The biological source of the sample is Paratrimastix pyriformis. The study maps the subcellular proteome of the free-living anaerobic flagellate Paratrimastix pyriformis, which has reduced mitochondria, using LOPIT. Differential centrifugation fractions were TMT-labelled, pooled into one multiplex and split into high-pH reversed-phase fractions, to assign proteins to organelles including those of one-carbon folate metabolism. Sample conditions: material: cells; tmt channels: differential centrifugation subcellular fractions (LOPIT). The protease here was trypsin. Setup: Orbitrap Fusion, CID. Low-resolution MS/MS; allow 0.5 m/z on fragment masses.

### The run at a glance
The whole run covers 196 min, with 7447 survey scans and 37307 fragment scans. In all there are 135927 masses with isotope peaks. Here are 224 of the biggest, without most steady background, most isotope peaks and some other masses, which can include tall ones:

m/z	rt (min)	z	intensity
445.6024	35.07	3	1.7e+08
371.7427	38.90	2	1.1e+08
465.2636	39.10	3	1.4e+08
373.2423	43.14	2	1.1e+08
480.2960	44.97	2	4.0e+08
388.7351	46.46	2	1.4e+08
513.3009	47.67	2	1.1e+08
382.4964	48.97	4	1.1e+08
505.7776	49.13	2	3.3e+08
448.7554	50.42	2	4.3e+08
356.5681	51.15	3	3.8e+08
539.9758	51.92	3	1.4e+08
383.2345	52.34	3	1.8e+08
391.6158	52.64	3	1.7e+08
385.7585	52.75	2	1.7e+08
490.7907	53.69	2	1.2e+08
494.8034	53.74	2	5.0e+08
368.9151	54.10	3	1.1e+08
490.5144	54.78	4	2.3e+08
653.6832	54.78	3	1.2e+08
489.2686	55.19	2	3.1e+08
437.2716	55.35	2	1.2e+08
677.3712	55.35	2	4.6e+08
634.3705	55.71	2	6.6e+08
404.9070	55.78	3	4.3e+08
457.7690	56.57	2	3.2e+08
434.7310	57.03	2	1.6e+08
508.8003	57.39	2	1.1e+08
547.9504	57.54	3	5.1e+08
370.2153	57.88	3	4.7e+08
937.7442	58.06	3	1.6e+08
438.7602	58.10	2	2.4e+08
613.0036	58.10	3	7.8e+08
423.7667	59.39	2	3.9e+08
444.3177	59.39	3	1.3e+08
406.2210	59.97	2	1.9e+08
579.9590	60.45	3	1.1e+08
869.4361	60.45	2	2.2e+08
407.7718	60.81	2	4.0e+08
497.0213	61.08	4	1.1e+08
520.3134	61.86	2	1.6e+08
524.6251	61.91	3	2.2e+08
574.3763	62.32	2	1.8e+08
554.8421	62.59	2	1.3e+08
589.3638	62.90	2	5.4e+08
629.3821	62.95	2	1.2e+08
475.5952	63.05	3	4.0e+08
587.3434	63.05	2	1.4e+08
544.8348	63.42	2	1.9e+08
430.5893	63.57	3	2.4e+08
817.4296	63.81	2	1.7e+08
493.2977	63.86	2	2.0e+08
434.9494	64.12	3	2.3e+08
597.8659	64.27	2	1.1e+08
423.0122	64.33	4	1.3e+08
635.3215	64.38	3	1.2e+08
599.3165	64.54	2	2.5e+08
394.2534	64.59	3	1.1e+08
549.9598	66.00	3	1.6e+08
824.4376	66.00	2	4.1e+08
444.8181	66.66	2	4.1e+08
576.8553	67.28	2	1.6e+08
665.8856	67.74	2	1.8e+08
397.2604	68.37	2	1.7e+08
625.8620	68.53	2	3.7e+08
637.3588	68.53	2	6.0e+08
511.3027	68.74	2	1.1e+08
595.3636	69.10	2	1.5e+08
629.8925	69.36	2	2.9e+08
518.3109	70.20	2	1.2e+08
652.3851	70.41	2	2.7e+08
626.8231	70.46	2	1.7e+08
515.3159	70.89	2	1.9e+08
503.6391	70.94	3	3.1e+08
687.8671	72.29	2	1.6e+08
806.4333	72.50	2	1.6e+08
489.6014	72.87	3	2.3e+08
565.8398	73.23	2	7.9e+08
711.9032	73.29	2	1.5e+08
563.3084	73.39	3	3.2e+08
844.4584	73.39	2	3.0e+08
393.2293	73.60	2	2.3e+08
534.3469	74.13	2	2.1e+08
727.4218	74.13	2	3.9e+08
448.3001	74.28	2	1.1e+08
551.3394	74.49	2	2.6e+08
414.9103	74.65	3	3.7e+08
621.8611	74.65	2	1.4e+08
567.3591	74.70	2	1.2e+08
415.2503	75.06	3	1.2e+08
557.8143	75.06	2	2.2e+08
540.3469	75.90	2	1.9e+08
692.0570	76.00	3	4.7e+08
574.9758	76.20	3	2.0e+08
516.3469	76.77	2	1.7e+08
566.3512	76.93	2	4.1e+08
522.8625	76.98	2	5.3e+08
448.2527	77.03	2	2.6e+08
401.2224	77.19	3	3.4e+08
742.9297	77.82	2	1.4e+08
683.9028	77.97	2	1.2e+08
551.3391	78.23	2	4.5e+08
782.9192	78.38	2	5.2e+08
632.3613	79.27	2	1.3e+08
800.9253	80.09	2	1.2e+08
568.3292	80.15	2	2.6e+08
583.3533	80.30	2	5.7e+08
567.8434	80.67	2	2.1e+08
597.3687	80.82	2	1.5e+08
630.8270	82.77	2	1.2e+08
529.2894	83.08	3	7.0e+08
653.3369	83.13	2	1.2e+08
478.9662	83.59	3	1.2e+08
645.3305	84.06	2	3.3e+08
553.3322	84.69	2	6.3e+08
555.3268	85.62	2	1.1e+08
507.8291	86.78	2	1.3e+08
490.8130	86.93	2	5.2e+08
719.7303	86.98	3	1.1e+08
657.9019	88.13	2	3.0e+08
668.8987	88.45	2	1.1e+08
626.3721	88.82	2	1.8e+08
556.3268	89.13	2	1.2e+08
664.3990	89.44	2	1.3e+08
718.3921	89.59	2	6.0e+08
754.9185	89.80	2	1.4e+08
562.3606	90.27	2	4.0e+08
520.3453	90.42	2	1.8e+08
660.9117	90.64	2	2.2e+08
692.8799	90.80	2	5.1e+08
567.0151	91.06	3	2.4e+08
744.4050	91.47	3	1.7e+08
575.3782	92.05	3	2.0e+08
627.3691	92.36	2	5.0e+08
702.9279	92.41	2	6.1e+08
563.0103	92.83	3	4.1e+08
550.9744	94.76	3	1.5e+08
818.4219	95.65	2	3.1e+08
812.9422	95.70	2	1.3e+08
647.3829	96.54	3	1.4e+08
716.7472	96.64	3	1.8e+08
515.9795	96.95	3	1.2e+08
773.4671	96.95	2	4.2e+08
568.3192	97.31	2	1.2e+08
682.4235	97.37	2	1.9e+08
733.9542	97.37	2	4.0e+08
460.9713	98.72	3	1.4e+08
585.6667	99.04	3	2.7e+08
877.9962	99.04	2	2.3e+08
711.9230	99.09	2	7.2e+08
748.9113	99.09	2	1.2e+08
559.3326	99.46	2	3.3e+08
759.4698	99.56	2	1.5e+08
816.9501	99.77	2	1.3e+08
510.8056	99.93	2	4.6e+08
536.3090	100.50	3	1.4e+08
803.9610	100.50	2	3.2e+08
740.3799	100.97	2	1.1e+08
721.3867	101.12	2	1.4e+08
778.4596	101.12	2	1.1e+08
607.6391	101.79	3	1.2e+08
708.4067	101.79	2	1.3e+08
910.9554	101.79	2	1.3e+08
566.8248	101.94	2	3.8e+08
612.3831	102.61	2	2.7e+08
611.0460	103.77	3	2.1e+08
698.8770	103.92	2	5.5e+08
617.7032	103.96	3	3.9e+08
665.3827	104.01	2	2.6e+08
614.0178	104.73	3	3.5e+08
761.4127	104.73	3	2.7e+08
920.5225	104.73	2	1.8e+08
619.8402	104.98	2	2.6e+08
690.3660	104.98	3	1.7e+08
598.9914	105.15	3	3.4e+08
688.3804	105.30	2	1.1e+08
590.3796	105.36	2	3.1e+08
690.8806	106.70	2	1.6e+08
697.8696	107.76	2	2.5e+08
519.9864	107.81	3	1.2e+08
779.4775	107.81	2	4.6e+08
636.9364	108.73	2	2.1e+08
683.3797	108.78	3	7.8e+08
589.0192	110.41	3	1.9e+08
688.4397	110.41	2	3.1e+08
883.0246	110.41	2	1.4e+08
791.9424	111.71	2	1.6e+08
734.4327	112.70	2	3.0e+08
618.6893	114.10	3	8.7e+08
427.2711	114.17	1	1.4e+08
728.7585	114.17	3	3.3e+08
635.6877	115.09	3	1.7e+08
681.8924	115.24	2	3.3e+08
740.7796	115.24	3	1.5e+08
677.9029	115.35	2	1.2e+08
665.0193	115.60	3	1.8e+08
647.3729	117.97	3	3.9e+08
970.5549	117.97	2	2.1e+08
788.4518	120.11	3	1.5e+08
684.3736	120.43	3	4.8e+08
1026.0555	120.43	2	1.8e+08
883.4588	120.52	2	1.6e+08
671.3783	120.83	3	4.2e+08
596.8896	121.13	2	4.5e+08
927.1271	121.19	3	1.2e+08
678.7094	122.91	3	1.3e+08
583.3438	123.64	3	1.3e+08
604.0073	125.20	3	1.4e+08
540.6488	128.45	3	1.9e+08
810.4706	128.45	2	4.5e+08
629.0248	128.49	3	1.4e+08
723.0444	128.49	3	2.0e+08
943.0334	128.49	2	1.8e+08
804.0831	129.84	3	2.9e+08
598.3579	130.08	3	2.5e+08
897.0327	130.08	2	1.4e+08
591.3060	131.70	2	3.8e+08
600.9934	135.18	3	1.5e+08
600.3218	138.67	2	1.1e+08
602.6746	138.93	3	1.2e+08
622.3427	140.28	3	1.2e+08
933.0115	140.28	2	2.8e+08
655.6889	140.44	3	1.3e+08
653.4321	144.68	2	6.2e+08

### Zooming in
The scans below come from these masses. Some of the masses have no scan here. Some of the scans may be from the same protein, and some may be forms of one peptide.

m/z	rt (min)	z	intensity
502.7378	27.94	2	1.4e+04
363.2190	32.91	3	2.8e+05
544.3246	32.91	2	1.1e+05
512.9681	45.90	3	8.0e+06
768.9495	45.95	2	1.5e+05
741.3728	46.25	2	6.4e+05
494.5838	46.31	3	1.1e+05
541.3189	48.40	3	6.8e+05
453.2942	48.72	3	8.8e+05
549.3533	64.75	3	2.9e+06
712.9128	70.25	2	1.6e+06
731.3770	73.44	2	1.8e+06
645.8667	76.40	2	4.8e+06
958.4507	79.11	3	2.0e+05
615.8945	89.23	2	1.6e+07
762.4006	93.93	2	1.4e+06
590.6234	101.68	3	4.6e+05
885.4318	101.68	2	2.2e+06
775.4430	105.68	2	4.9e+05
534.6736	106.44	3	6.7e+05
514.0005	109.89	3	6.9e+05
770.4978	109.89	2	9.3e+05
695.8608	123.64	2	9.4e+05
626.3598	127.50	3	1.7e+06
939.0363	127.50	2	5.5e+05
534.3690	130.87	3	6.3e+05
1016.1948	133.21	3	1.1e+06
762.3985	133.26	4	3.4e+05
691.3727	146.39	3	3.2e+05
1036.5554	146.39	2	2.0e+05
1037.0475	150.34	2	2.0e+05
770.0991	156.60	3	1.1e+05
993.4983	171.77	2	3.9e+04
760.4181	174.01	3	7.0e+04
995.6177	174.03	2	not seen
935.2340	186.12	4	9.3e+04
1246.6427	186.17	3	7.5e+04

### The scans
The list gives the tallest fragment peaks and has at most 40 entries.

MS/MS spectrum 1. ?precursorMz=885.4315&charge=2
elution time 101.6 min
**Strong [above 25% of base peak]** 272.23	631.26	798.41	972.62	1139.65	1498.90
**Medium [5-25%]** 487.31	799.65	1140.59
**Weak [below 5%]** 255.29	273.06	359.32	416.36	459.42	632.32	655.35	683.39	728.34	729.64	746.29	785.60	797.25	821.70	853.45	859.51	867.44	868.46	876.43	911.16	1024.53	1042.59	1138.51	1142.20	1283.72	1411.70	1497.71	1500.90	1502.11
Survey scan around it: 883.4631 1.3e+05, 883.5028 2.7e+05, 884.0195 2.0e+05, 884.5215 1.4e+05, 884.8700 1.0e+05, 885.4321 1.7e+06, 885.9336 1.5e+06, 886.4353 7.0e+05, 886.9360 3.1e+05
Proposed sequence: (+229.16)-EGAPVDPEDPFDPR
Estimated probability: 0.99
Other possibilities: none
From: Peptidase M28 domain-containing protein (PAPYR_2383, A0ABQ8US22)
Assigned peaks: 272.23 y2+ +PR, 631.26 y5+ +PFD, 746.29 y6+ +D, 972.62 y8+ +PE, 1283.72 y11+ +PVD, 416.36 b2+ +(+229.16)-EG, 487.31 b3+ +A, 683.39 b5+ +PV, 798.41 b6+ +D, 1024.53 b8+ +PE, 1139.65 b9+ +D, 1498.90 b12+ +PFD, 867.44 a7+, 876.43 prec-H2O++, 632.32 y5+ M+1, 1140.59 b9+ M+1

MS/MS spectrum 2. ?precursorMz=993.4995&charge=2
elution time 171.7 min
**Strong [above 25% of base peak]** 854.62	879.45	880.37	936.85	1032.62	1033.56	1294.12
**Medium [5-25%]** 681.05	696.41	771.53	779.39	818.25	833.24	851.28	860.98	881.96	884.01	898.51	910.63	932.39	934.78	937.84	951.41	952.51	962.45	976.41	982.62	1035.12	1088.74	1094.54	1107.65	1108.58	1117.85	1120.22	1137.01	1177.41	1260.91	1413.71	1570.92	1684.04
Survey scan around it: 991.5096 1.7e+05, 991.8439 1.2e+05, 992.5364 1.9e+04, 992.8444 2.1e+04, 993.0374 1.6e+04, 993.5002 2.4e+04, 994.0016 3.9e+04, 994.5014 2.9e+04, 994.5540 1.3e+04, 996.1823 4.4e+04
Proposed sequence: (+42.01)-M(+15.99)ESLFIATVGGEYLIER
Estimated probability: 0.80
Other possibilities: none
From: Adaptor protein complex 3 (AP-3) (PAPYR_9613, A0ABQ8UDL5), if the peptide is right
Assigned peaks: 879.45 y7+, 936.85 y8+ +G, 779.39 b6+, 951.41 b8+ +AT, 1107.65 b10+ +VG, 1032.62 b9-H2O+, 937.84 y8+ M+1, 952.51 b8+ M+1, 1033.56 b9-H2O+ M+1

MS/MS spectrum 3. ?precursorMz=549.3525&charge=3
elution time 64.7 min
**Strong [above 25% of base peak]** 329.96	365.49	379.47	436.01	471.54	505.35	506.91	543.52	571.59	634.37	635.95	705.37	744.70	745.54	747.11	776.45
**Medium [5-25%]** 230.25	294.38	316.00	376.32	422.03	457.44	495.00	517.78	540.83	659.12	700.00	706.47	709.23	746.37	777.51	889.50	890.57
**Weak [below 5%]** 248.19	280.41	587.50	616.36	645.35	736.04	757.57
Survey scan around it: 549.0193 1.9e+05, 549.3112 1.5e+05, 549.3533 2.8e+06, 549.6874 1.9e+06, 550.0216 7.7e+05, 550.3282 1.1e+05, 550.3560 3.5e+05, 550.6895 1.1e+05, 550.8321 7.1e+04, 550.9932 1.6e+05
Proposed sequence: (+229.16)-K(+229.16)AVIAAEEK(+229.16)
Estimated probability: 0.99
Other possibilities: none
From: Phosphatase PAP2 family protein (PAPYR_1976, A0ABQ8UQH2)
Assigned peaks: 376.32 y1+ +K(+229.16), 505.35 y2+ +E, 634.37 y3+ +E, 705.37 y4+ +A, 776.45 y5+ +A, 889.50 y6+ +I, 495.00 y7++ +V, 587.50 b1+ +(+229.16)-K(+229.16), 294.38 b1++, 329.96 b2++ +A, 757.57 b3+ +V, 379.47 b3++, 436.01 b4++ +I, 471.54 b5++ +A, 506.91 b6++ +A, 571.59 b7++ +E, 635.95 b8++ +E, 616.36 y3-H2O+, 543.52 prec-H2O+++, 706.47 y4+ M+1, 777.51 y5+ M+1, 890.57 y6+ M+1

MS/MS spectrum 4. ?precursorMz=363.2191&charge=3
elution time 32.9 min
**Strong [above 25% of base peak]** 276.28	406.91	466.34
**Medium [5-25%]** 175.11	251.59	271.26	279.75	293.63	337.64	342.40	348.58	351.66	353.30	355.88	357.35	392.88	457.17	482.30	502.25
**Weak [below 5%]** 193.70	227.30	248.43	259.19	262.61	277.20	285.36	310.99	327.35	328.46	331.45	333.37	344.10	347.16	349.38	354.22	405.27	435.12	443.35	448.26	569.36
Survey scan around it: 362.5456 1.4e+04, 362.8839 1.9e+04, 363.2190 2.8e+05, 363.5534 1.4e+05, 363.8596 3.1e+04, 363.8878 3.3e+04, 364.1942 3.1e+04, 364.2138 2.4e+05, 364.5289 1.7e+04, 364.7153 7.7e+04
Proposed sequence: (+229.16)-RLSPETR
Estimated probability: 0.98
Other possibilities: none
From: Histone H1/5 (PAPYR_8707, A0ABQ8UA44)
Assigned peaks: 175.11 y1+ +R, 276.28 y2+ +T, 405.27 y3+ +E, 502.25 y4+ +P, 251.59 y4++, 342.40 b4++, 406.91 b5++ +E, 457.17 b6++ +T, 357.35 prec-H2O+++

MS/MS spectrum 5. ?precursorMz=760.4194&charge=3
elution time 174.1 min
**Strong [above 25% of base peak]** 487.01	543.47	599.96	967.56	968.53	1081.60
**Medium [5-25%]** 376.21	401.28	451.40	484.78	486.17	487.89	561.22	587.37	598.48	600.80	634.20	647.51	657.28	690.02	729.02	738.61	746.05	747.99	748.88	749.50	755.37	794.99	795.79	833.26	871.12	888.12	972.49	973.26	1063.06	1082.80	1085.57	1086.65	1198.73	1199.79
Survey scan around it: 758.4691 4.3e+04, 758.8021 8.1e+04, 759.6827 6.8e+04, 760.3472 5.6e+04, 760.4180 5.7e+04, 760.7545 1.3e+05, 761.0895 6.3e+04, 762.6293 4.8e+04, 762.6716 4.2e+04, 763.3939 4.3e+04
Proposed sequence: (+229.16)-DLEWQALLNPDPAWIIR
Estimated probability: 0.99
Other possibilities: none
From: RING-type E3 ubiquitin transferase (PAPYR_8534, A0ABQ8UAG5)
Assigned peaks: 401.28 y3+ +IIR, 967.56 y8+, 1081.60 y9+ +N, 690.02 y12++ +ALL, 451.40 b5++, 972.49 b6+ +A, 487.01 b6++, 1085.57 b7+ +L, 543.47 b7++, 1198.73 b8+ +L, 599.96 b8++, 587.37 y4+ or b3+, 755.37 y6+ or b4-H2O+

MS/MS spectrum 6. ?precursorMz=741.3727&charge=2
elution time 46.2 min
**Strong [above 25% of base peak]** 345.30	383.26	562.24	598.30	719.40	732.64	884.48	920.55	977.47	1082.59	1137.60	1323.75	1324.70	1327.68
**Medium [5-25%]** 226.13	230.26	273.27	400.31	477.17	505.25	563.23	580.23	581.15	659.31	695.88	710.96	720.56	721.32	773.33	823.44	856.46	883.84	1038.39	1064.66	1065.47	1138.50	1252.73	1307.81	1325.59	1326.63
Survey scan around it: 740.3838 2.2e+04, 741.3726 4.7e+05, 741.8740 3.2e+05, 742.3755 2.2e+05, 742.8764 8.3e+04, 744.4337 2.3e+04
Proposed sequence: (+229.16)-DC(+57.02)GPPQPTPQR
Estimated probability: 0.99
Other possibilities: none
From: FMP27/BLTP2/Hobbit GFWDK motif-containing RBG unit domain-containing protein (PAPYR_8080, A0ABQ8UFG2)
Assigned peaks: 400.31 y3+ +PQR, 598.30 y5+ +PT, 823.44 y7+ +PQ, 920.55 y8+ +P, 977.47 y9+ +G, 1137.60 y10+ +C(+57.02), 345.30 b1+ +(+229.16)-D, 505.25 b2+ +C(+57.02), 562.24 b3+ +G, 659.31 b4+ +P, 884.48 b6+ +PQ, 1082.59 b8+ +PT, 1307.81 b10+ +PQ, 383.26 y3-NH3+, 580.23 y5-H2O+, 1064.66 b8-H2O+, 477.17 a2+, 856.46 a6+, 732.64 prec-H2O++, 563.23 b3+ M+1, 1065.47 b8-H2O+ M+1, 1138.50 y10+ M+1

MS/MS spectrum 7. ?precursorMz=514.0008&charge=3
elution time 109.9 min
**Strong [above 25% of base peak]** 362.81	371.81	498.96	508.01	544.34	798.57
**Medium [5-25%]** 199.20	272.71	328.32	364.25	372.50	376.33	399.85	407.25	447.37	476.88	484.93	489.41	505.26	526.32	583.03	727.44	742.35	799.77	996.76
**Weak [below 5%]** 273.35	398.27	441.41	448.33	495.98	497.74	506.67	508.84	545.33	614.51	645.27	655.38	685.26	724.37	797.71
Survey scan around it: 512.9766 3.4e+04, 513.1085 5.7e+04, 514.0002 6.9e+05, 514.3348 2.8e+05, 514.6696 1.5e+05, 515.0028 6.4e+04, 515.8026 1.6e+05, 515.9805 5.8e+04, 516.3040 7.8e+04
Proposed sequence: (+229.16)-IGTLLAPTPAK(+229.16)
Estimated probability: 0.99
Other possibilities: none
From: FMP27/BLTP2/Hobbit GFWDK motif-containing RBG unit domain-containing protein (PAPYR_8080, A0ABQ8UFG2)
Assigned peaks: 376.33 y1+ +K(+229.16), 447.37 y2+ +A, 544.34 y3+ +P, 272.71 y3++, 645.27 y4+ +T, 742.35 y5+ +P, 371.81 y5++, 407.25 y6++ +A, 614.51 b4+, 727.44 b5+ +L, 364.25 b5++, 798.57 b6+ +A, 399.85 b6++, 996.76 b8+ +PT, 498.96 b8++, 583.03 b10++ +PA, 526.32 y3-H2O+, 362.81 y5-H2O++, 398.27 y6-H2O++, 508.01 prec-H2O+++, 545.33 y3+ M+1

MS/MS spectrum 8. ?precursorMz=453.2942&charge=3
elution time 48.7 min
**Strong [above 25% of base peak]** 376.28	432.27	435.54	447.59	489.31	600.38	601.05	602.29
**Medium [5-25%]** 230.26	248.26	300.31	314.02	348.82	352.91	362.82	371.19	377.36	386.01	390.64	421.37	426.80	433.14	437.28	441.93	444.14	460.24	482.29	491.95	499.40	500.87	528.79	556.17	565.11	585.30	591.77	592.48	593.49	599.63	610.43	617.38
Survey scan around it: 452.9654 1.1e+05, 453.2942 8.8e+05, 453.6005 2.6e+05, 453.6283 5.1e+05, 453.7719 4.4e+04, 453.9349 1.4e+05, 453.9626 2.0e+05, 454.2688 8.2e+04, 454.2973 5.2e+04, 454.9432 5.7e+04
Proposed sequence: (+229.16)-RLQNQLK(+229.16)
Estimated probability: 0.99
Other possibilities: none
From: Nucleotide-sugar transporter VRG4/SQV-7 (PAPYR_3345, A0ABQ8UMC5)
Assigned peaks: 376.28 y1+ +K(+229.16), 489.31 y2+ +L, 617.38 y3+ +Q, 499.40 b2+ +(+229.16)-RL, 371.19 b4++ +QN, 435.54 b5++ +Q, 491.95 b6++ +L, 482.29 b2-NH3+, 610.43 b3-NH3+, 447.59 prec-H2O+++, 377.36 y1+ M+1

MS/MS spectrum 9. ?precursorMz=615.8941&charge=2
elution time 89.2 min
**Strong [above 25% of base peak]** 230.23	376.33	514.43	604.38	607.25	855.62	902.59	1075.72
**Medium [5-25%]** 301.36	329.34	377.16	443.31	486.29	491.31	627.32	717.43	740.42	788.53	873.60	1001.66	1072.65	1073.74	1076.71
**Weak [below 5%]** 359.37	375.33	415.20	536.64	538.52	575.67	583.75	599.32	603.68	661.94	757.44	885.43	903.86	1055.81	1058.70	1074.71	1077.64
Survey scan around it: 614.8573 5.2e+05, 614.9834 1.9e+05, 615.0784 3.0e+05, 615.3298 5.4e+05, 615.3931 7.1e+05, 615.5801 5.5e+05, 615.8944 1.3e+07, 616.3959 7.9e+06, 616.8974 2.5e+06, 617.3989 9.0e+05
Proposed sequence: (+229.16)-VNAIIDK(+229.16)
Estimated probability: 0.99
Other possibilities: none
From: Adaptor protein complex 3 (AP-3) (PAPYR_9613, A0ABQ8UDL5)
Assigned peaks: 376.33 y1+ +K(+229.16), 491.31 y2+ +D, 604.38 y3+ +I, 717.43 y4+ +I, 788.53 y5+ +A, 902.59 y6+ +N, 329.34 b1+ +(+229.16)-V, 443.31 b2+ +N, 514.43 b3+ +A, 627.32 b4+ +I, 740.42 b5+ +I, 855.62 b6+ +D, 301.36 a1+, 415.20 a2+, 486.29 a3+, 607.25 prec-H2O++, 377.16 y1+ M+1

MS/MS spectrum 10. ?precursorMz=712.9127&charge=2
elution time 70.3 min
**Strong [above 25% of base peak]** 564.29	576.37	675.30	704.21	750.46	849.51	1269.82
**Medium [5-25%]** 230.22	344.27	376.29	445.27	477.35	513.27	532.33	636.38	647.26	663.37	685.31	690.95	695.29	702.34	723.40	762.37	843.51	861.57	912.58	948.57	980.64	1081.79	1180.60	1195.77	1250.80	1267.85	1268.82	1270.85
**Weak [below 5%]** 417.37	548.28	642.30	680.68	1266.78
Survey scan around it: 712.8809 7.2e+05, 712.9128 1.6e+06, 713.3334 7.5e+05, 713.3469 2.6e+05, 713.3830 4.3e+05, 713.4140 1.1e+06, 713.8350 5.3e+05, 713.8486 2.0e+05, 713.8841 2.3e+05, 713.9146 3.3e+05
Proposed sequence: (+229.16)-NTMVSVSTK(+229.16)
Estimated probability: 0.99
Other possibilities: none
From: Tubulin gamma chain (PAPYR_7514, A0ABQ8UFI4)
Assigned peaks: 376.29 y1+ +K(+229.16), 477.35 y2+ +T, 564.29 y3+ +S, 663.37 y4+ +V, 750.46 y5+ +S, 849.51 y6+ +V, 980.64 y7+ +M, 1081.79 y8+ +T, 344.27 b1+ +(+229.16)-N, 445.27 b2+ +T, 576.37 b3+ +M, 675.30 b4+ +V, 762.37 b5+ +S, 861.57 b6+ +V, 948.57 b7+ +S, 532.33 y8-H2O++, 843.51 b6-H2O+, 417.37 a2+, 548.28 a3+, 647.26 a4+, 704.21 prec-H2O++

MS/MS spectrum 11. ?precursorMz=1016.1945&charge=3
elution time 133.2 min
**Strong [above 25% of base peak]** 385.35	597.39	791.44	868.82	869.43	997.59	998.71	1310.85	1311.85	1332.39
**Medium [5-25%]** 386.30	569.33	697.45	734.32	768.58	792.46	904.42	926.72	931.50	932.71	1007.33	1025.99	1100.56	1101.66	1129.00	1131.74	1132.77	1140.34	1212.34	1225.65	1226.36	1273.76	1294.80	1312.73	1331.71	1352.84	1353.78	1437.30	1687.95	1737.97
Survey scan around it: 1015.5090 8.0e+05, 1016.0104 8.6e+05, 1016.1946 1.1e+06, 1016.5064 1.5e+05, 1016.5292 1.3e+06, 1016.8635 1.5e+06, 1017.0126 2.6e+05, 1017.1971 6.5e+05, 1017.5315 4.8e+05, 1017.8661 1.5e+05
Proposed sequence: (+229.16)-LLLQAGGDPTDPSEEYLNIGHPDPLR
Estimated probability: 0.99
Other possibilities: none
From: Peptidase M28 domain-containing protein (PAPYR_2383, A0ABQ8US22)
Assigned peaks: 385.35 y3+ +PLR, 597.39 y5+ +PD, 734.32 y6+ +H, 791.44 y7+ +G, 904.42 y8+ +I, 1131.74 y10+ +LN, 1294.80 y11+ +Y, 869.43 y15++, 926.72 y16++ +D, 1025.99 y18++ +PT, 1140.34 y21++ +GGD, 1352.84 y25++, 569.33 b3+ +(+229.16)-LLL, 697.45 b4+ +Q, 768.58 b5+ +A, 997.59 b8+ +GGD, 1310.85 b11+ +PTD, 1129.00 b19++, 1225.65 b21++ +GH, 1331.71 b23++ +PD, 386.30 y3+ M+1, 792.46 y7+ M+1, 998.71 b8+ M+1, 1132.77 y10+ M+1, 1311.85 b11+ M+1

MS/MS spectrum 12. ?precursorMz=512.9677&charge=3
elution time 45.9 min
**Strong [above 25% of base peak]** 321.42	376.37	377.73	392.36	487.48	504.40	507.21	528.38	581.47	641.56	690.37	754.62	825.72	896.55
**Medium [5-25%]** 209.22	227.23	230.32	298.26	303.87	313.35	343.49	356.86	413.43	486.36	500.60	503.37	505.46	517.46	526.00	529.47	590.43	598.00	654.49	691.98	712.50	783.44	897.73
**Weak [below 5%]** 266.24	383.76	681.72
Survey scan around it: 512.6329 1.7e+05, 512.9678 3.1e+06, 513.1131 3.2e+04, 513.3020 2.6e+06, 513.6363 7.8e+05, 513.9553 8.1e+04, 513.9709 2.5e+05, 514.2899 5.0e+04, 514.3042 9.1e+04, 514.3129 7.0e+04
Proposed sequence: (+229.16)-IGQPEAAHQK(+229.16)
Estimated probability: 0.99
Other possibilities: none
From: Phosphatase PAP2 family protein (PAPYR_1976, A0ABQ8UQH2)
Assigned peaks: 376.37 y1+ +K(+229.16), 504.40 y2+ +Q, 641.56 y3+ +H, 321.42 y3++, 712.50 y4+ +A, 356.86 y4++, 783.44 y5+ +A, 392.36 y5++, 598.00 y9++, 343.49 b1+ +(+229.16)-I, 528.38 b3+ +GQ, 313.35 b4++ +P, 754.62 b5+ +E, 377.73 b5++, 413.43 b6++ +A, 896.55 b7+ +A, 517.46 b8++ +H, 581.47 b9++ +Q, 486.36 y2-H2O+, 507.21 prec-H2O+++, 529.47 b3+ M+1, 897.73 b7+ M+1

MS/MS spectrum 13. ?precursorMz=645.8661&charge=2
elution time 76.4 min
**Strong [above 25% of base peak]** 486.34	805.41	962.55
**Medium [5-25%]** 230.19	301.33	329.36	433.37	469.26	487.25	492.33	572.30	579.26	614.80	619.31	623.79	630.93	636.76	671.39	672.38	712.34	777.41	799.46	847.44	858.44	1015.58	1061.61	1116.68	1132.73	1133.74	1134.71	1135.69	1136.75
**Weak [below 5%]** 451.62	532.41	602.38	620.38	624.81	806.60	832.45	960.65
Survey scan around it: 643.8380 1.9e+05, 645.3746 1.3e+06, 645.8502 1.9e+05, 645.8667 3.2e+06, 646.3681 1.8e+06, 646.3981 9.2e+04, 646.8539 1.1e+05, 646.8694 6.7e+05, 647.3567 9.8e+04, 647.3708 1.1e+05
Proposed sequence: (+229.16)-VYSPEPLTR
Estimated probability: 0.95
Other possibilities: none
From: Peptidase M28 domain-containing protein (PAPYR_2383, A0ABQ8US22)
Assigned peaks: 486.34 y4+, 712.34 y6+ +PE, 799.46 y7+ +S, 962.55 y8+ +Y, 329.36 b1+ +(+229.16)-V, 492.33 b2+ +Y, 579.26 b3+ +S, 805.41 b5+ +PE, 1015.58 b7+ +PL, 1116.68 b8+ +T, 469.26 y4-NH3+, 301.33 a1+, 777.41 a5+, 636.76 prec-H2O++, 487.25 y4+ M+1, 806.60 b5+ M+1

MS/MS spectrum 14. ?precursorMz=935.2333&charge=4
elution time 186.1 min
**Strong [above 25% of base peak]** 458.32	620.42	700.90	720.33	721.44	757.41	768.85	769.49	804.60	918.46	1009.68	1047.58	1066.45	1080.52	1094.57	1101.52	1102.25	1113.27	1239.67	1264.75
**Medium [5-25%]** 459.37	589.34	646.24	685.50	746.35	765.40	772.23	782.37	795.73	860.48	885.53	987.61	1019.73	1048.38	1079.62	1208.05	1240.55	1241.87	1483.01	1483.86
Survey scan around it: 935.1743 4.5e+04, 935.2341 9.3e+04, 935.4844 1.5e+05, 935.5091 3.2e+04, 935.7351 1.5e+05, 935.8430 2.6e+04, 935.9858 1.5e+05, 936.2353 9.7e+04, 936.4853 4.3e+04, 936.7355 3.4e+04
Proposed sequence: (+229.16)-DMIMPPSTLNAIMGGQMLAPSIPEGALSNIPWR
Estimated probability: 0.90
Other possibilities: none
From: Adaptor protein complex 3 (AP-3) (PAPYR_9613, A0ABQ8UDL5)
Assigned peaks: 458.32 y3+ +PWR, 685.50 y5+ +NI, 885.53 y7+ +LS, 1239.67 y11+, 620.42 y11++, 768.85 y14++ +PSI, 804.60 y15++ +A, 1047.58 y20++, 1113.27 y21++ +M, 589.34 b3+ +(+229.16)-DMI, 720.33 b4+ +M, 700.90 b11++, 757.41 b12++ +I, 1009.68 b17++, 1066.45 b18++ +L, 1101.52 b19++ +A, 459.37 y3+ M+1, 721.44 b4+ M+1, 1240.55 y11+ M+1

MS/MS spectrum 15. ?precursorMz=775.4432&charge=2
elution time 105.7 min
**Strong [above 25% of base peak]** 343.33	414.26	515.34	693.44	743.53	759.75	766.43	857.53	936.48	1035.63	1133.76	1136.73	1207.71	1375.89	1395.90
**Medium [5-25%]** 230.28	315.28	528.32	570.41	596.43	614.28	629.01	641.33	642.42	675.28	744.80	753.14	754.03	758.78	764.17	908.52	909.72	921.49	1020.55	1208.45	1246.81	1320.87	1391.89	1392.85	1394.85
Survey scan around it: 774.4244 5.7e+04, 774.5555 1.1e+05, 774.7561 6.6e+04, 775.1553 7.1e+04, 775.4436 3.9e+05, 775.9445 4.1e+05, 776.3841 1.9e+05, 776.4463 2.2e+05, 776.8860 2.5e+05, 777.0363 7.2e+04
Proposed sequence: (+229.16)-IATVGGEYLIER
Estimated probability: 0.99
Other possibilities: none
From: Adaptor protein complex 3 (AP-3) (PAPYR_9613, A0ABQ8UDL5)
Assigned peaks: 693.44 y5+, 936.48 y8+ +GGE, 1035.63 y9+ +V, 1136.73 y10+ +T, 1207.71 y11+ +A, 343.33 b1+ +(+229.16)-I, 414.26 b2+ +A, 515.34 b3+ +T, 857.53 b7+, 1020.55 b8+ +Y, 1133.76 b9+ +L, 1246.81 b10+ +I, 1375.89 b11+ +E, 596.43 b4-H2O+, 315.28 a1+, 766.43 prec-H2O++

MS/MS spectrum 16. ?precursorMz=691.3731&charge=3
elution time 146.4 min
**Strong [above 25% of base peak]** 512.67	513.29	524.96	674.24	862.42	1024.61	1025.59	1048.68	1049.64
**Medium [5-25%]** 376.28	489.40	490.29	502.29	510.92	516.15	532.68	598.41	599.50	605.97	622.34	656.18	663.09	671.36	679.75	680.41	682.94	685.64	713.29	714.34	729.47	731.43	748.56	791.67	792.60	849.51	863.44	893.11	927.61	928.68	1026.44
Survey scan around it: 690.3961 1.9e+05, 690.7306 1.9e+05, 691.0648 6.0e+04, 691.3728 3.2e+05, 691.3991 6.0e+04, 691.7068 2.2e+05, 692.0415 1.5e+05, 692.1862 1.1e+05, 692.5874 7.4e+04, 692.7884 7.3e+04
Proposed sequence: (+229.16)-YILENWPDVDPNVLR
Estimated probability: 0.90
Other possibilities: none
From: Histone H1/5 (PAPYR_8707, A0ABQ8UA44)
Assigned peaks: 598.41 y5+, 713.29 y6+ +D, 927.61 y8+ +DV, 1024.61 y9+ +P, 512.67 y9++, 605.97 y10++ +W, 663.09 y11++ +N, 748.56 b4+, 862.42 b5+ +N, 1048.68 b6+ +W, 680.41 b9++ +PDV, 893.11 b13++, 671.36 b9-H2O++, 685.64 prec-H2O+++, 599.50 y5+ M+1, 863.44 b5+ M+1, 1025.59 y9+ M+1

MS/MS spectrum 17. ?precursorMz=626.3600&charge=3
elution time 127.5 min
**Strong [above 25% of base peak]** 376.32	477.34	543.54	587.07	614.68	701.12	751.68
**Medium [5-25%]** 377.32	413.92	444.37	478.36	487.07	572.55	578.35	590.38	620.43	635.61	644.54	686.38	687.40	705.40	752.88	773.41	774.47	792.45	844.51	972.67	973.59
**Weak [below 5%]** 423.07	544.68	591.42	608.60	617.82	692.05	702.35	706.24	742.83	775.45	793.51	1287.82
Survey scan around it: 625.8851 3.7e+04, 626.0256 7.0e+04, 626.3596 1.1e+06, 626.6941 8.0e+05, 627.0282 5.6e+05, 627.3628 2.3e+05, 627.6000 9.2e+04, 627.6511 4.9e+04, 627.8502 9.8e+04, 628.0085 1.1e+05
Proposed sequence: (+229.16)-VEDLSAQLSDLTK(+229.16)
Estimated probability: 0.99
Other possibilities: none
From: c-Myc-binding protein (PAPYR_10314, A0ABQ8U8V4)
Assigned peaks: 376.32 y1+ +K(+229.16), 477.34 y2+ +T, 590.38 y3+ +L, 705.40 y4+ +D, 792.45 y5+ +S, 686.38 b4+, 773.41 b5+ +S, 844.51 b6+ +A, 972.67 b7+ +Q, 487.07 b7++, 543.54 b8++ +L, 587.07 b9++ +S, 701.12 b11++ +DL, 751.68 b12++ +T, 687.40 y4-H2O+, 774.47 y5-H2O+, 444.37 y6-H2O++, 413.92 b6-H2O++, 635.61 b10-H2O++, 692.05 b11-H2O++, 644.54 b10++ or y10-NH3++, 620.43 prec-H2O+++, 377.32 y1+ M+1, 478.36 y2+ M+1, 591.42 y3+ M+1, 706.24 y4+ M+1, 793.51 y5+ M+1, 973.59 b7+ M+1

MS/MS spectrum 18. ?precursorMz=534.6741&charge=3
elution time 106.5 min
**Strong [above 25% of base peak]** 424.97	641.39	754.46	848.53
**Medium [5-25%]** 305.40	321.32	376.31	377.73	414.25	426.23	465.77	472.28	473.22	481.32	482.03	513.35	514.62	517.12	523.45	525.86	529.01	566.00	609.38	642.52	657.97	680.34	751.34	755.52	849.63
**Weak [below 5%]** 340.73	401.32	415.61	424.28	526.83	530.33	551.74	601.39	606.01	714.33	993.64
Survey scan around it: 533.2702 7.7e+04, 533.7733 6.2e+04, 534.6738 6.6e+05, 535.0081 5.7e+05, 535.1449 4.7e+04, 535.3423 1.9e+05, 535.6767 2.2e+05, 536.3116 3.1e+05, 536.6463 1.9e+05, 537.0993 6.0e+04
Proposed sequence: (+229.16)-LAVQLPAAHALLR
Estimated probability: 0.99
Other possibilities: none
From: FMP27/BLTP2/Hobbit GFWDK motif-containing RBG unit domain-containing protein (PAPYR_8080, A0ABQ8UFG2)
Assigned peaks: 401.32 y3+ +LLR, 472.28 y4+ +A, 609.38 y5+ +H, 305.40 y5++, 680.34 y6+ +A, 340.73 y6++, 751.34 y7+ +A, 376.31 y7++, 848.53 y8+ +P, 424.97 y8++, 481.32 y9++ +L, 414.25 b2+ +(+229.16)-LA, 513.35 b3+ +V, 641.39 b4+ +Q, 754.46 b5+ +L, 377.73 b5++, 426.23 b6++ +P, 993.64 b8+ +AA, 566.00 b9++ +H, 601.39 b10++ +A, 657.97 b11++ +L, 714.33 b12++ +L, 321.32 y9+++ or b4++, 529.01 prec-H2O+++, 642.52 b4+ M+1, 755.52 b5+ M+1, 849.63 y8+ M+1

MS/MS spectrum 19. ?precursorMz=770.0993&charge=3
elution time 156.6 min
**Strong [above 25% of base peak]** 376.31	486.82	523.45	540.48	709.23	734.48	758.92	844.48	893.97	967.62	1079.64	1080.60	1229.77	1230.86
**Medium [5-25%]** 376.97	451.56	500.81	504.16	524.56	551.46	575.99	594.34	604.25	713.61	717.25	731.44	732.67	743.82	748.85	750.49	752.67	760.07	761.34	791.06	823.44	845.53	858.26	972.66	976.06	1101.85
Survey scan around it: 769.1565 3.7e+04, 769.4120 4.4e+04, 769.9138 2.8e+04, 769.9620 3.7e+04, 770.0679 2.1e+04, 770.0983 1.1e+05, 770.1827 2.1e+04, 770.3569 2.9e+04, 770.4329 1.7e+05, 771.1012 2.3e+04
Proposed sequence: (+229.16)-GIAFLIGAEQPC(+57.02)LDAFK(+229.16)
Estimated probability: 0.99
Other possibilities: none
From: FMP27/BLTP2/Hobbit GFWDK motif-containing RBG unit domain-containing protein (PAPYR_8080, A0ABQ8UFG2)
Assigned peaks: 376.31 y1+ +K(+229.16), 523.45 y2+ +F, 594.34 y3+ +A, 709.23 y4+ +D, 1079.64 y7+ +PC(+57.02)L, 540.48 y7++, 604.25 y8++ +Q, 731.44 b5+, 844.48 b6+ +I, 451.56 b7++ +G, 972.66 b8+ +A, 486.82 b8++, 1101.85 b9+ +E, 551.46 b9++, 1229.77 b10+ +Q, 743.82 b12++ +PC(+57.02), 858.26 b14++ +LD, 893.97 b15++ +A, 713.61 b5-H2O+, 524.56 y2+ M+1, 845.53 b6+ M+1, 1080.60 y7+ M+1, 1230.86 b10+ M+1

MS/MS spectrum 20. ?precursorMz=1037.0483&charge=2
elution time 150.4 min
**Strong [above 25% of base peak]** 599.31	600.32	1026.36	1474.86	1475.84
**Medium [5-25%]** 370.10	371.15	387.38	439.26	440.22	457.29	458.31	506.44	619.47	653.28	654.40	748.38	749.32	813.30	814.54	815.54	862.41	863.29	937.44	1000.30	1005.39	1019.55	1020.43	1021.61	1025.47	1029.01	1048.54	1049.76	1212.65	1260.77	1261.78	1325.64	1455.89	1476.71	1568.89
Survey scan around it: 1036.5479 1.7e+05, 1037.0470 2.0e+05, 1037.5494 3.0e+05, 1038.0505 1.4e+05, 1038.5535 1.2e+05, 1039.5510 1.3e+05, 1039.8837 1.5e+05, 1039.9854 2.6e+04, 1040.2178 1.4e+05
Compared with scan 16, this peptide measures about 0.98 Da heavier. Shared peaks include that scan's b4+, b5+ and b6+.
Proposed sequence: (+229.16)-YILENWPDVDPN(+0.98)VLR
Estimated probability: 0.95
Other possibilities: none
From: Histone H1/5 (PAPYR_8707, A0ABQ8UA44)
Assigned peaks: 387.38 y3+ +VLR, 599.31 y5+ +PN(+0.98), 813.30 y7+ +VD, 1025.47 y9+ +PD, 1325.64 y11+ +NW, 506.44 b2+ +(+229.16)-YI, 619.47 b3+ +L, 748.38 b4+ +E, 862.41 b5+ +N, 1048.54 b6+ +W, 1260.77 b8+ +PD, 1474.86 b10+ +VD, 370.10 y3-NH3+, 1020.43 a6+, 600.32 y5+ M+1

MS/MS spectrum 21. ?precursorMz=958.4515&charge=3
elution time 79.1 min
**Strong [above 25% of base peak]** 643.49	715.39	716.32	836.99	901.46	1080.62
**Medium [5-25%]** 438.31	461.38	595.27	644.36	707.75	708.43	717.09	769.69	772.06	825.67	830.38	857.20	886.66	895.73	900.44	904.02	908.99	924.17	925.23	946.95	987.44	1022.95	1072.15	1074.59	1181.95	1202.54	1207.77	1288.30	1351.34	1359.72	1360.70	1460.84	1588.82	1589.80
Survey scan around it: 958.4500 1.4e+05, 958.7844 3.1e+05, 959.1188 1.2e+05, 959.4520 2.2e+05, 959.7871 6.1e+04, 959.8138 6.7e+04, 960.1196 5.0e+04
Proposed sequence: (+229.16)-AC(+57.02)PC(+57.02)RPQADEGAEEDGADSNLLIR
Estimated probability: 0.90
Other possibilities: none
From: FMP27/BLTP2/Hobbit GFWDK motif-containing RBG unit domain-containing protein (PAPYR_8080, A0ABQ8UFG2)
Assigned peaks: 715.39 y6+, 830.38 y7+ +D, 901.46 y8+ +A, 1202.54 y11+ +EDG, 1588.82 y15+, 643.49 b9++, 707.75 b10++ +E, 772.06 b12++ +GA

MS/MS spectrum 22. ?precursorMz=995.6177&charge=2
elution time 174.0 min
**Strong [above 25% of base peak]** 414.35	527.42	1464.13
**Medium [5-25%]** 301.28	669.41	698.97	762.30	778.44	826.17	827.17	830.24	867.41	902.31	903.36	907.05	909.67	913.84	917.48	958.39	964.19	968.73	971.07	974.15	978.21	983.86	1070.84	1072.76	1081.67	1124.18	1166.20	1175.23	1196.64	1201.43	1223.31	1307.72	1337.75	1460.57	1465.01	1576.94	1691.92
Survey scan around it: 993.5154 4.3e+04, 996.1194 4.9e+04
Proposed sequence: (+229.16)-ALLPGIDITALPAGLLGR
Estimated probability: 0.90
Other possibilities: none
From: Uncharacterized protein (PAPYR_513, A0ABQ8UWP6)
Assigned peaks: 867.41 y9+, 968.73 y10+ +T, 1081.67 y11+ +I, 1196.64 y12+ +D, 1464.13 y15+ +PGI, 1576.94 y16+ +L, 301.28 b1+ +(+229.16)-A, 414.35 b2+ +L, 527.42 b3+ +L, 909.67 b7+, 1307.72 b11+, 778.44 y8-H2O+, 1465.01 y15+ M+1

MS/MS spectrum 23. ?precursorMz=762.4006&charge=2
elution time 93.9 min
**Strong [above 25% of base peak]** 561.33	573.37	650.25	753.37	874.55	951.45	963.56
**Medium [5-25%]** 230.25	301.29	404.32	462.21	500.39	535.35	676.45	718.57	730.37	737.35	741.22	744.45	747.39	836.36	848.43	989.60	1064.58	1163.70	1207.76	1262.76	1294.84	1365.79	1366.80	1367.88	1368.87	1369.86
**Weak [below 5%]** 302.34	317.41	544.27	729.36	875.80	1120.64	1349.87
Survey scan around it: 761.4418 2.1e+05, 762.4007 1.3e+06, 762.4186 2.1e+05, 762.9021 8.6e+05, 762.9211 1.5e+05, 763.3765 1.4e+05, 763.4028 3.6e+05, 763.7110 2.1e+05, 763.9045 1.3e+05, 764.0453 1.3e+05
Proposed sequence: (+229.16)-SSMDSVDLVVSR
Estimated probability: 0.99
Other possibilities: none
From: Uncharacterized protein (PAPYR_4337, A0ABQ8UMB5)
Assigned peaks: 573.37 y5+, 874.55 y8+ +SVD, 989.60 y9+ +D, 1120.64 y10+ +M, 1207.76 y11+ +S, 317.41 b1+ +(+229.16)-S, 404.32 b2+ +S, 535.35 b3+ +M, 650.25 b4+ +D, 737.35 b5+ +S, 836.36 b6+ +V, 951.45 b7+ +D, 1064.58 b8+ +L, 1163.70 b9+ +V, 1262.76 b10+ +V, 1349.87 b11+ +S, 753.37 prec-H2O++

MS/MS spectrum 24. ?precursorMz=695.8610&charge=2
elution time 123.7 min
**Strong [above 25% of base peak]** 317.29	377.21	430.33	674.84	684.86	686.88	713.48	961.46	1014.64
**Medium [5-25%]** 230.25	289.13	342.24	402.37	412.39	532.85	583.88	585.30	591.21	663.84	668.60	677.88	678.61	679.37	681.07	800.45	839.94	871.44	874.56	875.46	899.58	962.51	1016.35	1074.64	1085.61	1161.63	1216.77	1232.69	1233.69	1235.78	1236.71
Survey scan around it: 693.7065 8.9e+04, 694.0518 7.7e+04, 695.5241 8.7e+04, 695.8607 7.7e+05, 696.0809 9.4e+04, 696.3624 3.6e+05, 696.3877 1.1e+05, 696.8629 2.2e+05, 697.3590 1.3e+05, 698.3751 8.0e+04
Proposed sequence: (+229.16)-SLPWWDAMR
Estimated probability: 0.99
Other possibilities: none
From: FMP27/BLTP2/Hobbit GFWDK motif-containing RBG unit domain-containing protein (PAPYR_8080, A0ABQ8UFG2)
Assigned peaks: 377.21 y3+ +AMR, 961.46 y7+, 1074.64 y8+ +L, 317.29 b1+ +(+229.16)-S, 430.33 b2+ +L, 713.48 b4+ +PW, 899.58 b5+ +W, 1014.64 b6+ +D, 1085.61 b7+ +A, 1216.77 b8+ +M, 412.39 b2-H2O+, 402.37 a2+, 871.44 a5+, 289.13 y2-NH3+ or a1+, 686.88 prec-H2O++, 962.51 y7+ M+1

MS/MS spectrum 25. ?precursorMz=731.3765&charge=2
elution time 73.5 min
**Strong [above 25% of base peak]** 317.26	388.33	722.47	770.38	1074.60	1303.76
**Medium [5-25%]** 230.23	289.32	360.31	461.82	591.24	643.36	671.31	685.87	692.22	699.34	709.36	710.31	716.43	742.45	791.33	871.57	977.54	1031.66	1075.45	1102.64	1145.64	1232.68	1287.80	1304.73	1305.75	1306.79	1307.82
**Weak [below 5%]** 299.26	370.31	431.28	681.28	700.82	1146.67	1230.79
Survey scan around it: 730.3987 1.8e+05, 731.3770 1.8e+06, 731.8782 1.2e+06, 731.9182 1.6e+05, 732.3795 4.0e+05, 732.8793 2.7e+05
Proposed sequence: (+229.16)-SAPWVTC(+57.02)AQGR
Estimated probability: 0.99
Other possibilities: none
From: FMP27/BLTP2/Hobbit GFWDK motif-containing RBG unit domain-containing protein (PAPYR_8080, A0ABQ8UFG2)
Assigned peaks: 431.28 y4+, 591.24 y5+ +C(+57.02), 791.33 y7+ +VT, 977.54 y8+ +W, 1074.60 y9+ +P, 1145.64 y10+ +A, 317.26 b1+ +(+229.16)-S, 388.33 b2+ +A, 671.31 b4+ +PW, 770.38 b5+ +V, 871.57 b6+ +T, 1031.66 b7+ +C(+57.02), 1102.64 b8+ +A, 1230.79 b9+ +Q, 1287.80 b10+ +G, 370.31 b2-H2O+, 289.32 a1+, 643.36 a4+, 742.45 a5+, 360.31 y3+ or a2+, 722.47 prec-H2O++, 1075.45 y9+ M+1, 1146.67 y10+ M+1

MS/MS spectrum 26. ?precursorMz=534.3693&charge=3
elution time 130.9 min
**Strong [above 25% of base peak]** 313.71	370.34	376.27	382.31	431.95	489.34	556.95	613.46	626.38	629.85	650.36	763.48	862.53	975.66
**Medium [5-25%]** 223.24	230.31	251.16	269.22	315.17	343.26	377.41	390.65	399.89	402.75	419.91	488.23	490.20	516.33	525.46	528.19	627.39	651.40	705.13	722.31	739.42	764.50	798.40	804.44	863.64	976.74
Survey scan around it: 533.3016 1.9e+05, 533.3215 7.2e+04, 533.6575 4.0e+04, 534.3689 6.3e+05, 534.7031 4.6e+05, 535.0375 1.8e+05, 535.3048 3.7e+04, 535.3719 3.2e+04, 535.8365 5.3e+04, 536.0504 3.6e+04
Proposed sequence: (+229.16)-LPPLLVIHLK(+229.16)
Estimated probability: 0.99
Other possibilities: none
From: ubiquitinyl hydrolase 1 (PAPYR_4377, A0ABQ8UNN6)
Assigned peaks: 376.27 y1+ +K(+229.16), 489.34 y2+ +L, 626.38 y3+ +H, 313.71 y3++, 739.42 y4+ +I, 370.34 y4++, 419.91 y5++ +V, 629.85 y9++, 343.26 b1+ +(+229.16)-L, 269.22 b3++ +PP, 650.36 b4+ +L, 763.48 b5+ +L, 382.31 b5++, 862.53 b6+ +V, 431.95 b6++, 975.66 b7+ +I, 488.23 b7++, 556.95 b8++ +H, 613.46 b9++ +L, 315.17 a1+, 377.41 y1+ M+1, 490.20 y2+ M+1, 627.39 y3+ M+1, 651.40 b4+ M+1, 764.50 b5+ M+1, 863.64 b6+ M+1, 976.74 b7+ M+1

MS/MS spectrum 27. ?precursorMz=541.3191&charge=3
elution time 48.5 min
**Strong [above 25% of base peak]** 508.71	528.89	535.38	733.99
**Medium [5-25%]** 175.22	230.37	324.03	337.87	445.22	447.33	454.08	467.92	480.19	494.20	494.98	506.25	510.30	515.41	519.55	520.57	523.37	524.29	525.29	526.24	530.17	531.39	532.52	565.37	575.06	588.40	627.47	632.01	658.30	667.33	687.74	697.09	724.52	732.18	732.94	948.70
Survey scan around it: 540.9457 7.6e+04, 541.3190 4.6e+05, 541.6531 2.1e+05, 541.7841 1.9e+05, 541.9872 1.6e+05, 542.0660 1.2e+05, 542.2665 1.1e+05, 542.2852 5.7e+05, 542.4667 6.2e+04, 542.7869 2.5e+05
Proposed sequence: (+229.16)-K(+229.16)SPYIQSANR
Estimated probability: 0.99
Other possibilities: none
From: Tubulin gamma chain (PAPYR_7514, A0ABQ8UFI4)
Assigned peaks: 175.22 y1+ +R, 447.33 y4+ +SAN, 575.06 y5+ +Q, 948.70 y8+ +PYI, 337.87 b2++ +(+229.16)-K(+229.16)S, 467.92 b4++ +PY, 524.29 b5++ +I, 588.40 b6++ +Q, 632.01 b7++ +S, 667.33 b8++ +A, 724.52 b9++ +N, 515.41 b5-H2O++, 658.30 b8-H2O++, 535.38 prec-H2O+++

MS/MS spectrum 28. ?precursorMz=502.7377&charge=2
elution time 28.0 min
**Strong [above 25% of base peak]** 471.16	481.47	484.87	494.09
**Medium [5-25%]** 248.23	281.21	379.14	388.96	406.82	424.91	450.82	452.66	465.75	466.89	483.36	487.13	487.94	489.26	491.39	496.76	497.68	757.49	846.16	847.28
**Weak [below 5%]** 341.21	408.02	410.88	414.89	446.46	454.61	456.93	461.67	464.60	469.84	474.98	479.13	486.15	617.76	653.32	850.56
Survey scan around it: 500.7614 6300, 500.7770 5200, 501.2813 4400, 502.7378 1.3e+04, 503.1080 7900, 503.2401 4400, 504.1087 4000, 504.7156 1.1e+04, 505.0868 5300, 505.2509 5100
Proposed sequence: no confident match

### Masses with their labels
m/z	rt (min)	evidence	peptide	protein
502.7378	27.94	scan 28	unknown	-
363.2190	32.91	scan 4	(+229.16)-RLSPETR	Histone H1/5 (A0ABQ8UA44)
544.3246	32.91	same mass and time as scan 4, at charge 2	(+229.16)-RLSPETR	Histone H1/5 (A0ABQ8UA44)
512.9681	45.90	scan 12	(+229.16)-IGQPEAAHQK(+229.16)	Phosphatase PAP2 family protein (A0ABQ8UQH2)
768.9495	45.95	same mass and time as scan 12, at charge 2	(+229.16)-IGQPEAAHQK(+229.16)	Phosphatase PAP2 family protein (A0ABQ8UQH2)
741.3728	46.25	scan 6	(+229.16)-DC(+57.02)GPPQPTPQR	FMP27/BLTP2/Hobbit GFWDK motif-containing RBG unit domain-containing protein (A0ABQ8UFG2)
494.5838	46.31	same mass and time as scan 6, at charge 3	(+229.16)-DC(+57.02)GPPQPTPQR	FMP27/BLTP2/Hobbit GFWDK motif-containing RBG unit domain-containing protein (A0ABQ8UFG2)
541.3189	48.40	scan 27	(+229.16)-K(+229.16)SPYIQSANR	Tubulin gamma chain (A0ABQ8UFI4)
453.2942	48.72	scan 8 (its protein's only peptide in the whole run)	(+229.16)-RLQNQLK(+229.16)	Nucleotide-sugar transporter VRG4/SQV-7 (A0ABQ8UMC5) (rests on one peptide)
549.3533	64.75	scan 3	(+229.16)-K(+229.16)AVIAAEEK(+229.16)	Phosphatase PAP2 family protein (A0ABQ8UQH2)
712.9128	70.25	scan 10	(+229.16)-NTMVSVSTK(+229.16)	Tubulin gamma chain (A0ABQ8UFI4)
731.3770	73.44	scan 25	(+229.16)-SAPWVTC(+57.02)AQGR	FMP27/BLTP2/Hobbit GFWDK motif-containing RBG unit domain-containing protein (A0ABQ8UFG2)
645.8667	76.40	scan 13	(+229.16)-VYSPEPLTR	Peptidase M28 domain-containing protein (A0ABQ8US22)
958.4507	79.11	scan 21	(+229.16)-AC(+57.02)PC(+57.02)RPQADEGAEEDGADSNLLIR	FMP27/BLTP2/Hobbit GFWDK motif-containing RBG unit domain-containing protein (A0ABQ8UFG2)
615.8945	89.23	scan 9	(+229.16)-VNAIIDK(+229.16)	Adaptor protein complex 3 (AP-3) (A0ABQ8UDL5)
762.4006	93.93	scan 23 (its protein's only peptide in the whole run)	(+229.16)-SSMDSVDLVVSR	Uncharacterized protein (A0ABQ8UMB5) (rests on one peptide)
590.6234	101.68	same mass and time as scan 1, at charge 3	(+229.16)-EGAPVDPEDPFDPR	Peptidase M28 domain-containing protein (A0ABQ8US22)
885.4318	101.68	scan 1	(+229.16)-EGAPVDPEDPFDPR	Peptidase M28 domain-containing protein (A0ABQ8US22)
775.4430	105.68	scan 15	(+229.16)-IATVGGEYLIER	Adaptor protein complex 3 (AP-3) (A0ABQ8UDL5)
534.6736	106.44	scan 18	(+229.16)-LAVQLPAAHALLR	FMP27/BLTP2/Hobbit GFWDK motif-containing RBG unit domain-containing protein (A0ABQ8UFG2)
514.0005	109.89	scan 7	(+229.16)-IGTLLAPTPAK(+229.16)	FMP27/BLTP2/Hobbit GFWDK motif-containing RBG unit domain-containing protein (A0ABQ8UFG2)
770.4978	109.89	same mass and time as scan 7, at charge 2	(+229.16)-IGTLLAPTPAK(+229.16)	FMP27/BLTP2/Hobbit GFWDK motif-containing RBG unit domain-containing protein (A0ABQ8UFG2)
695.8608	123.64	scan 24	(+229.16)-SLPWWDAMR	FMP27/BLTP2/Hobbit GFWDK motif-containing RBG unit domain-containing protein (A0ABQ8UFG2)
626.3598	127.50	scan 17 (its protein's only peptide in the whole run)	(+229.16)-VEDLSAQLSDLTK(+229.16)	c-Myc-binding protein (A0ABQ8U8V4) (rests on one peptide)
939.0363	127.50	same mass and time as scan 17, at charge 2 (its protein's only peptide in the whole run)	(+229.16)-VEDLSAQLSDLTK(+229.16)	c-Myc-binding protein (A0ABQ8U8V4) (rests on one peptide)
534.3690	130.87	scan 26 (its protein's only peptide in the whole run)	(+229.16)-LPPLLVIHLK(+229.16)	ubiquitinyl hydrolase 1 (A0ABQ8UNN6) (rests on one peptide)
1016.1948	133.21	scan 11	(+229.16)-LLLQAGGDPTDPSEEYLNIGHPDPLR	Peptidase M28 domain-containing protein (A0ABQ8US22)
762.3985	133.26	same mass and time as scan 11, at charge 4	(+229.16)-LLLQAGGDPTDPSEEYLNIGHPDPLR	Peptidase M28 domain-containing protein (A0ABQ8US22)
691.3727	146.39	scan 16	(+229.16)-YILENWPDVDPNVLR	Histone H1/5 (A0ABQ8UA44)
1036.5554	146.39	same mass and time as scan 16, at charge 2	(+229.16)-YILENWPDVDPNVLR	Histone H1/5 (A0ABQ8UA44)
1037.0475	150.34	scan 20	(+229.16)-YILENWPDVDPN(+0.98)VLR	Histone H1/5 (A0ABQ8UA44)
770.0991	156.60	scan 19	(+229.16)-GIAFLIGAEQPC(+57.02)LDAFK(+229.16)	FMP27/BLTP2/Hobbit GFWDK motif-containing RBG unit domain-containing protein (A0ABQ8UFG2)
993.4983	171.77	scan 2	(+42.01)-M(+15.99)ESLFIATVGGEYLIER (uncertain)	Adaptor protein complex 3 (AP-3) (A0ABQ8UDL5), if the peptide is right
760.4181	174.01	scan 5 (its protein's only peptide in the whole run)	(+229.16)-DLEWQALLNPDPAWIIR	RING-type E3 ubiquitin transferase (A0ABQ8UAG5) (rests on one peptide)
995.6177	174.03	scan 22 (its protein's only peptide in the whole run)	(+229.16)-ALLPGIDITALPAGLLGR	Uncharacterized protein (A0ABQ8UWP6) (rests on one peptide)
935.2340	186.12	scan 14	(+229.16)-DMIMPPSTLNAIMGGQMLAPSIPEGALSNIPWR	Adaptor protein complex 3 (AP-3) (A0ABQ8UDL5)
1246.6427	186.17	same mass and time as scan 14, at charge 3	(+229.16)-DMIMPPSTLNAIMGGQMLAPSIPEGALSNIPWR	Adaptor protein complex 3 (AP-3) (A0ABQ8UDL5)

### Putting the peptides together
- Scans 1, 11 and 13: 3 peptides of Peptidase M28 domain-containing protein (PAPYR_2383, A0ABQ8US22). These scans cover residues 205-218 and 281-315 of its 628 residues.
- Scans 3 and 12: 2 peptides of Phosphatase PAP2 family protein (PAPYR_1976, A0ABQ8UQH2). These scans cover residues 215-224 and 226-234 of its 236 residues.
- Scans 4, 16 and 20: 2 peptides of Histone H1/5 (PAPYR_8707, A0ABQ8UA44). These scans cover residues 80-94 and 118-124 of its 260 residues.
- Scans 6, 7, 18, 19, 21, 24 and 25: 7 peptides of FMP27/BLTP2/Hobbit GFWDK motif-containing RBG unit domain-containing protein (PAPYR_8080, A0ABQ8UFG2). These scans cover residues 264-274, 457-469, 1424-1440, 1526-1534, 1632-1655, 2027-2037 and 2111-2121 of its 3134 residues.
- Scans 9, 14 and 15: 3 peptides of Adaptor protein complex 3 (AP-3) (PAPYR_9613, A0ABQ8UDL5). These scans cover residues 6-17, 136-168 and 187-193 of its 484 residues. Scan 2 may belong here too.
- Scans 10 and 27: 2 peptides of Tubulin gamma chain (PAPYR_7514, A0ABQ8UFI4). These scans cover residues 301-309 and 359-368 of its 1318 residues.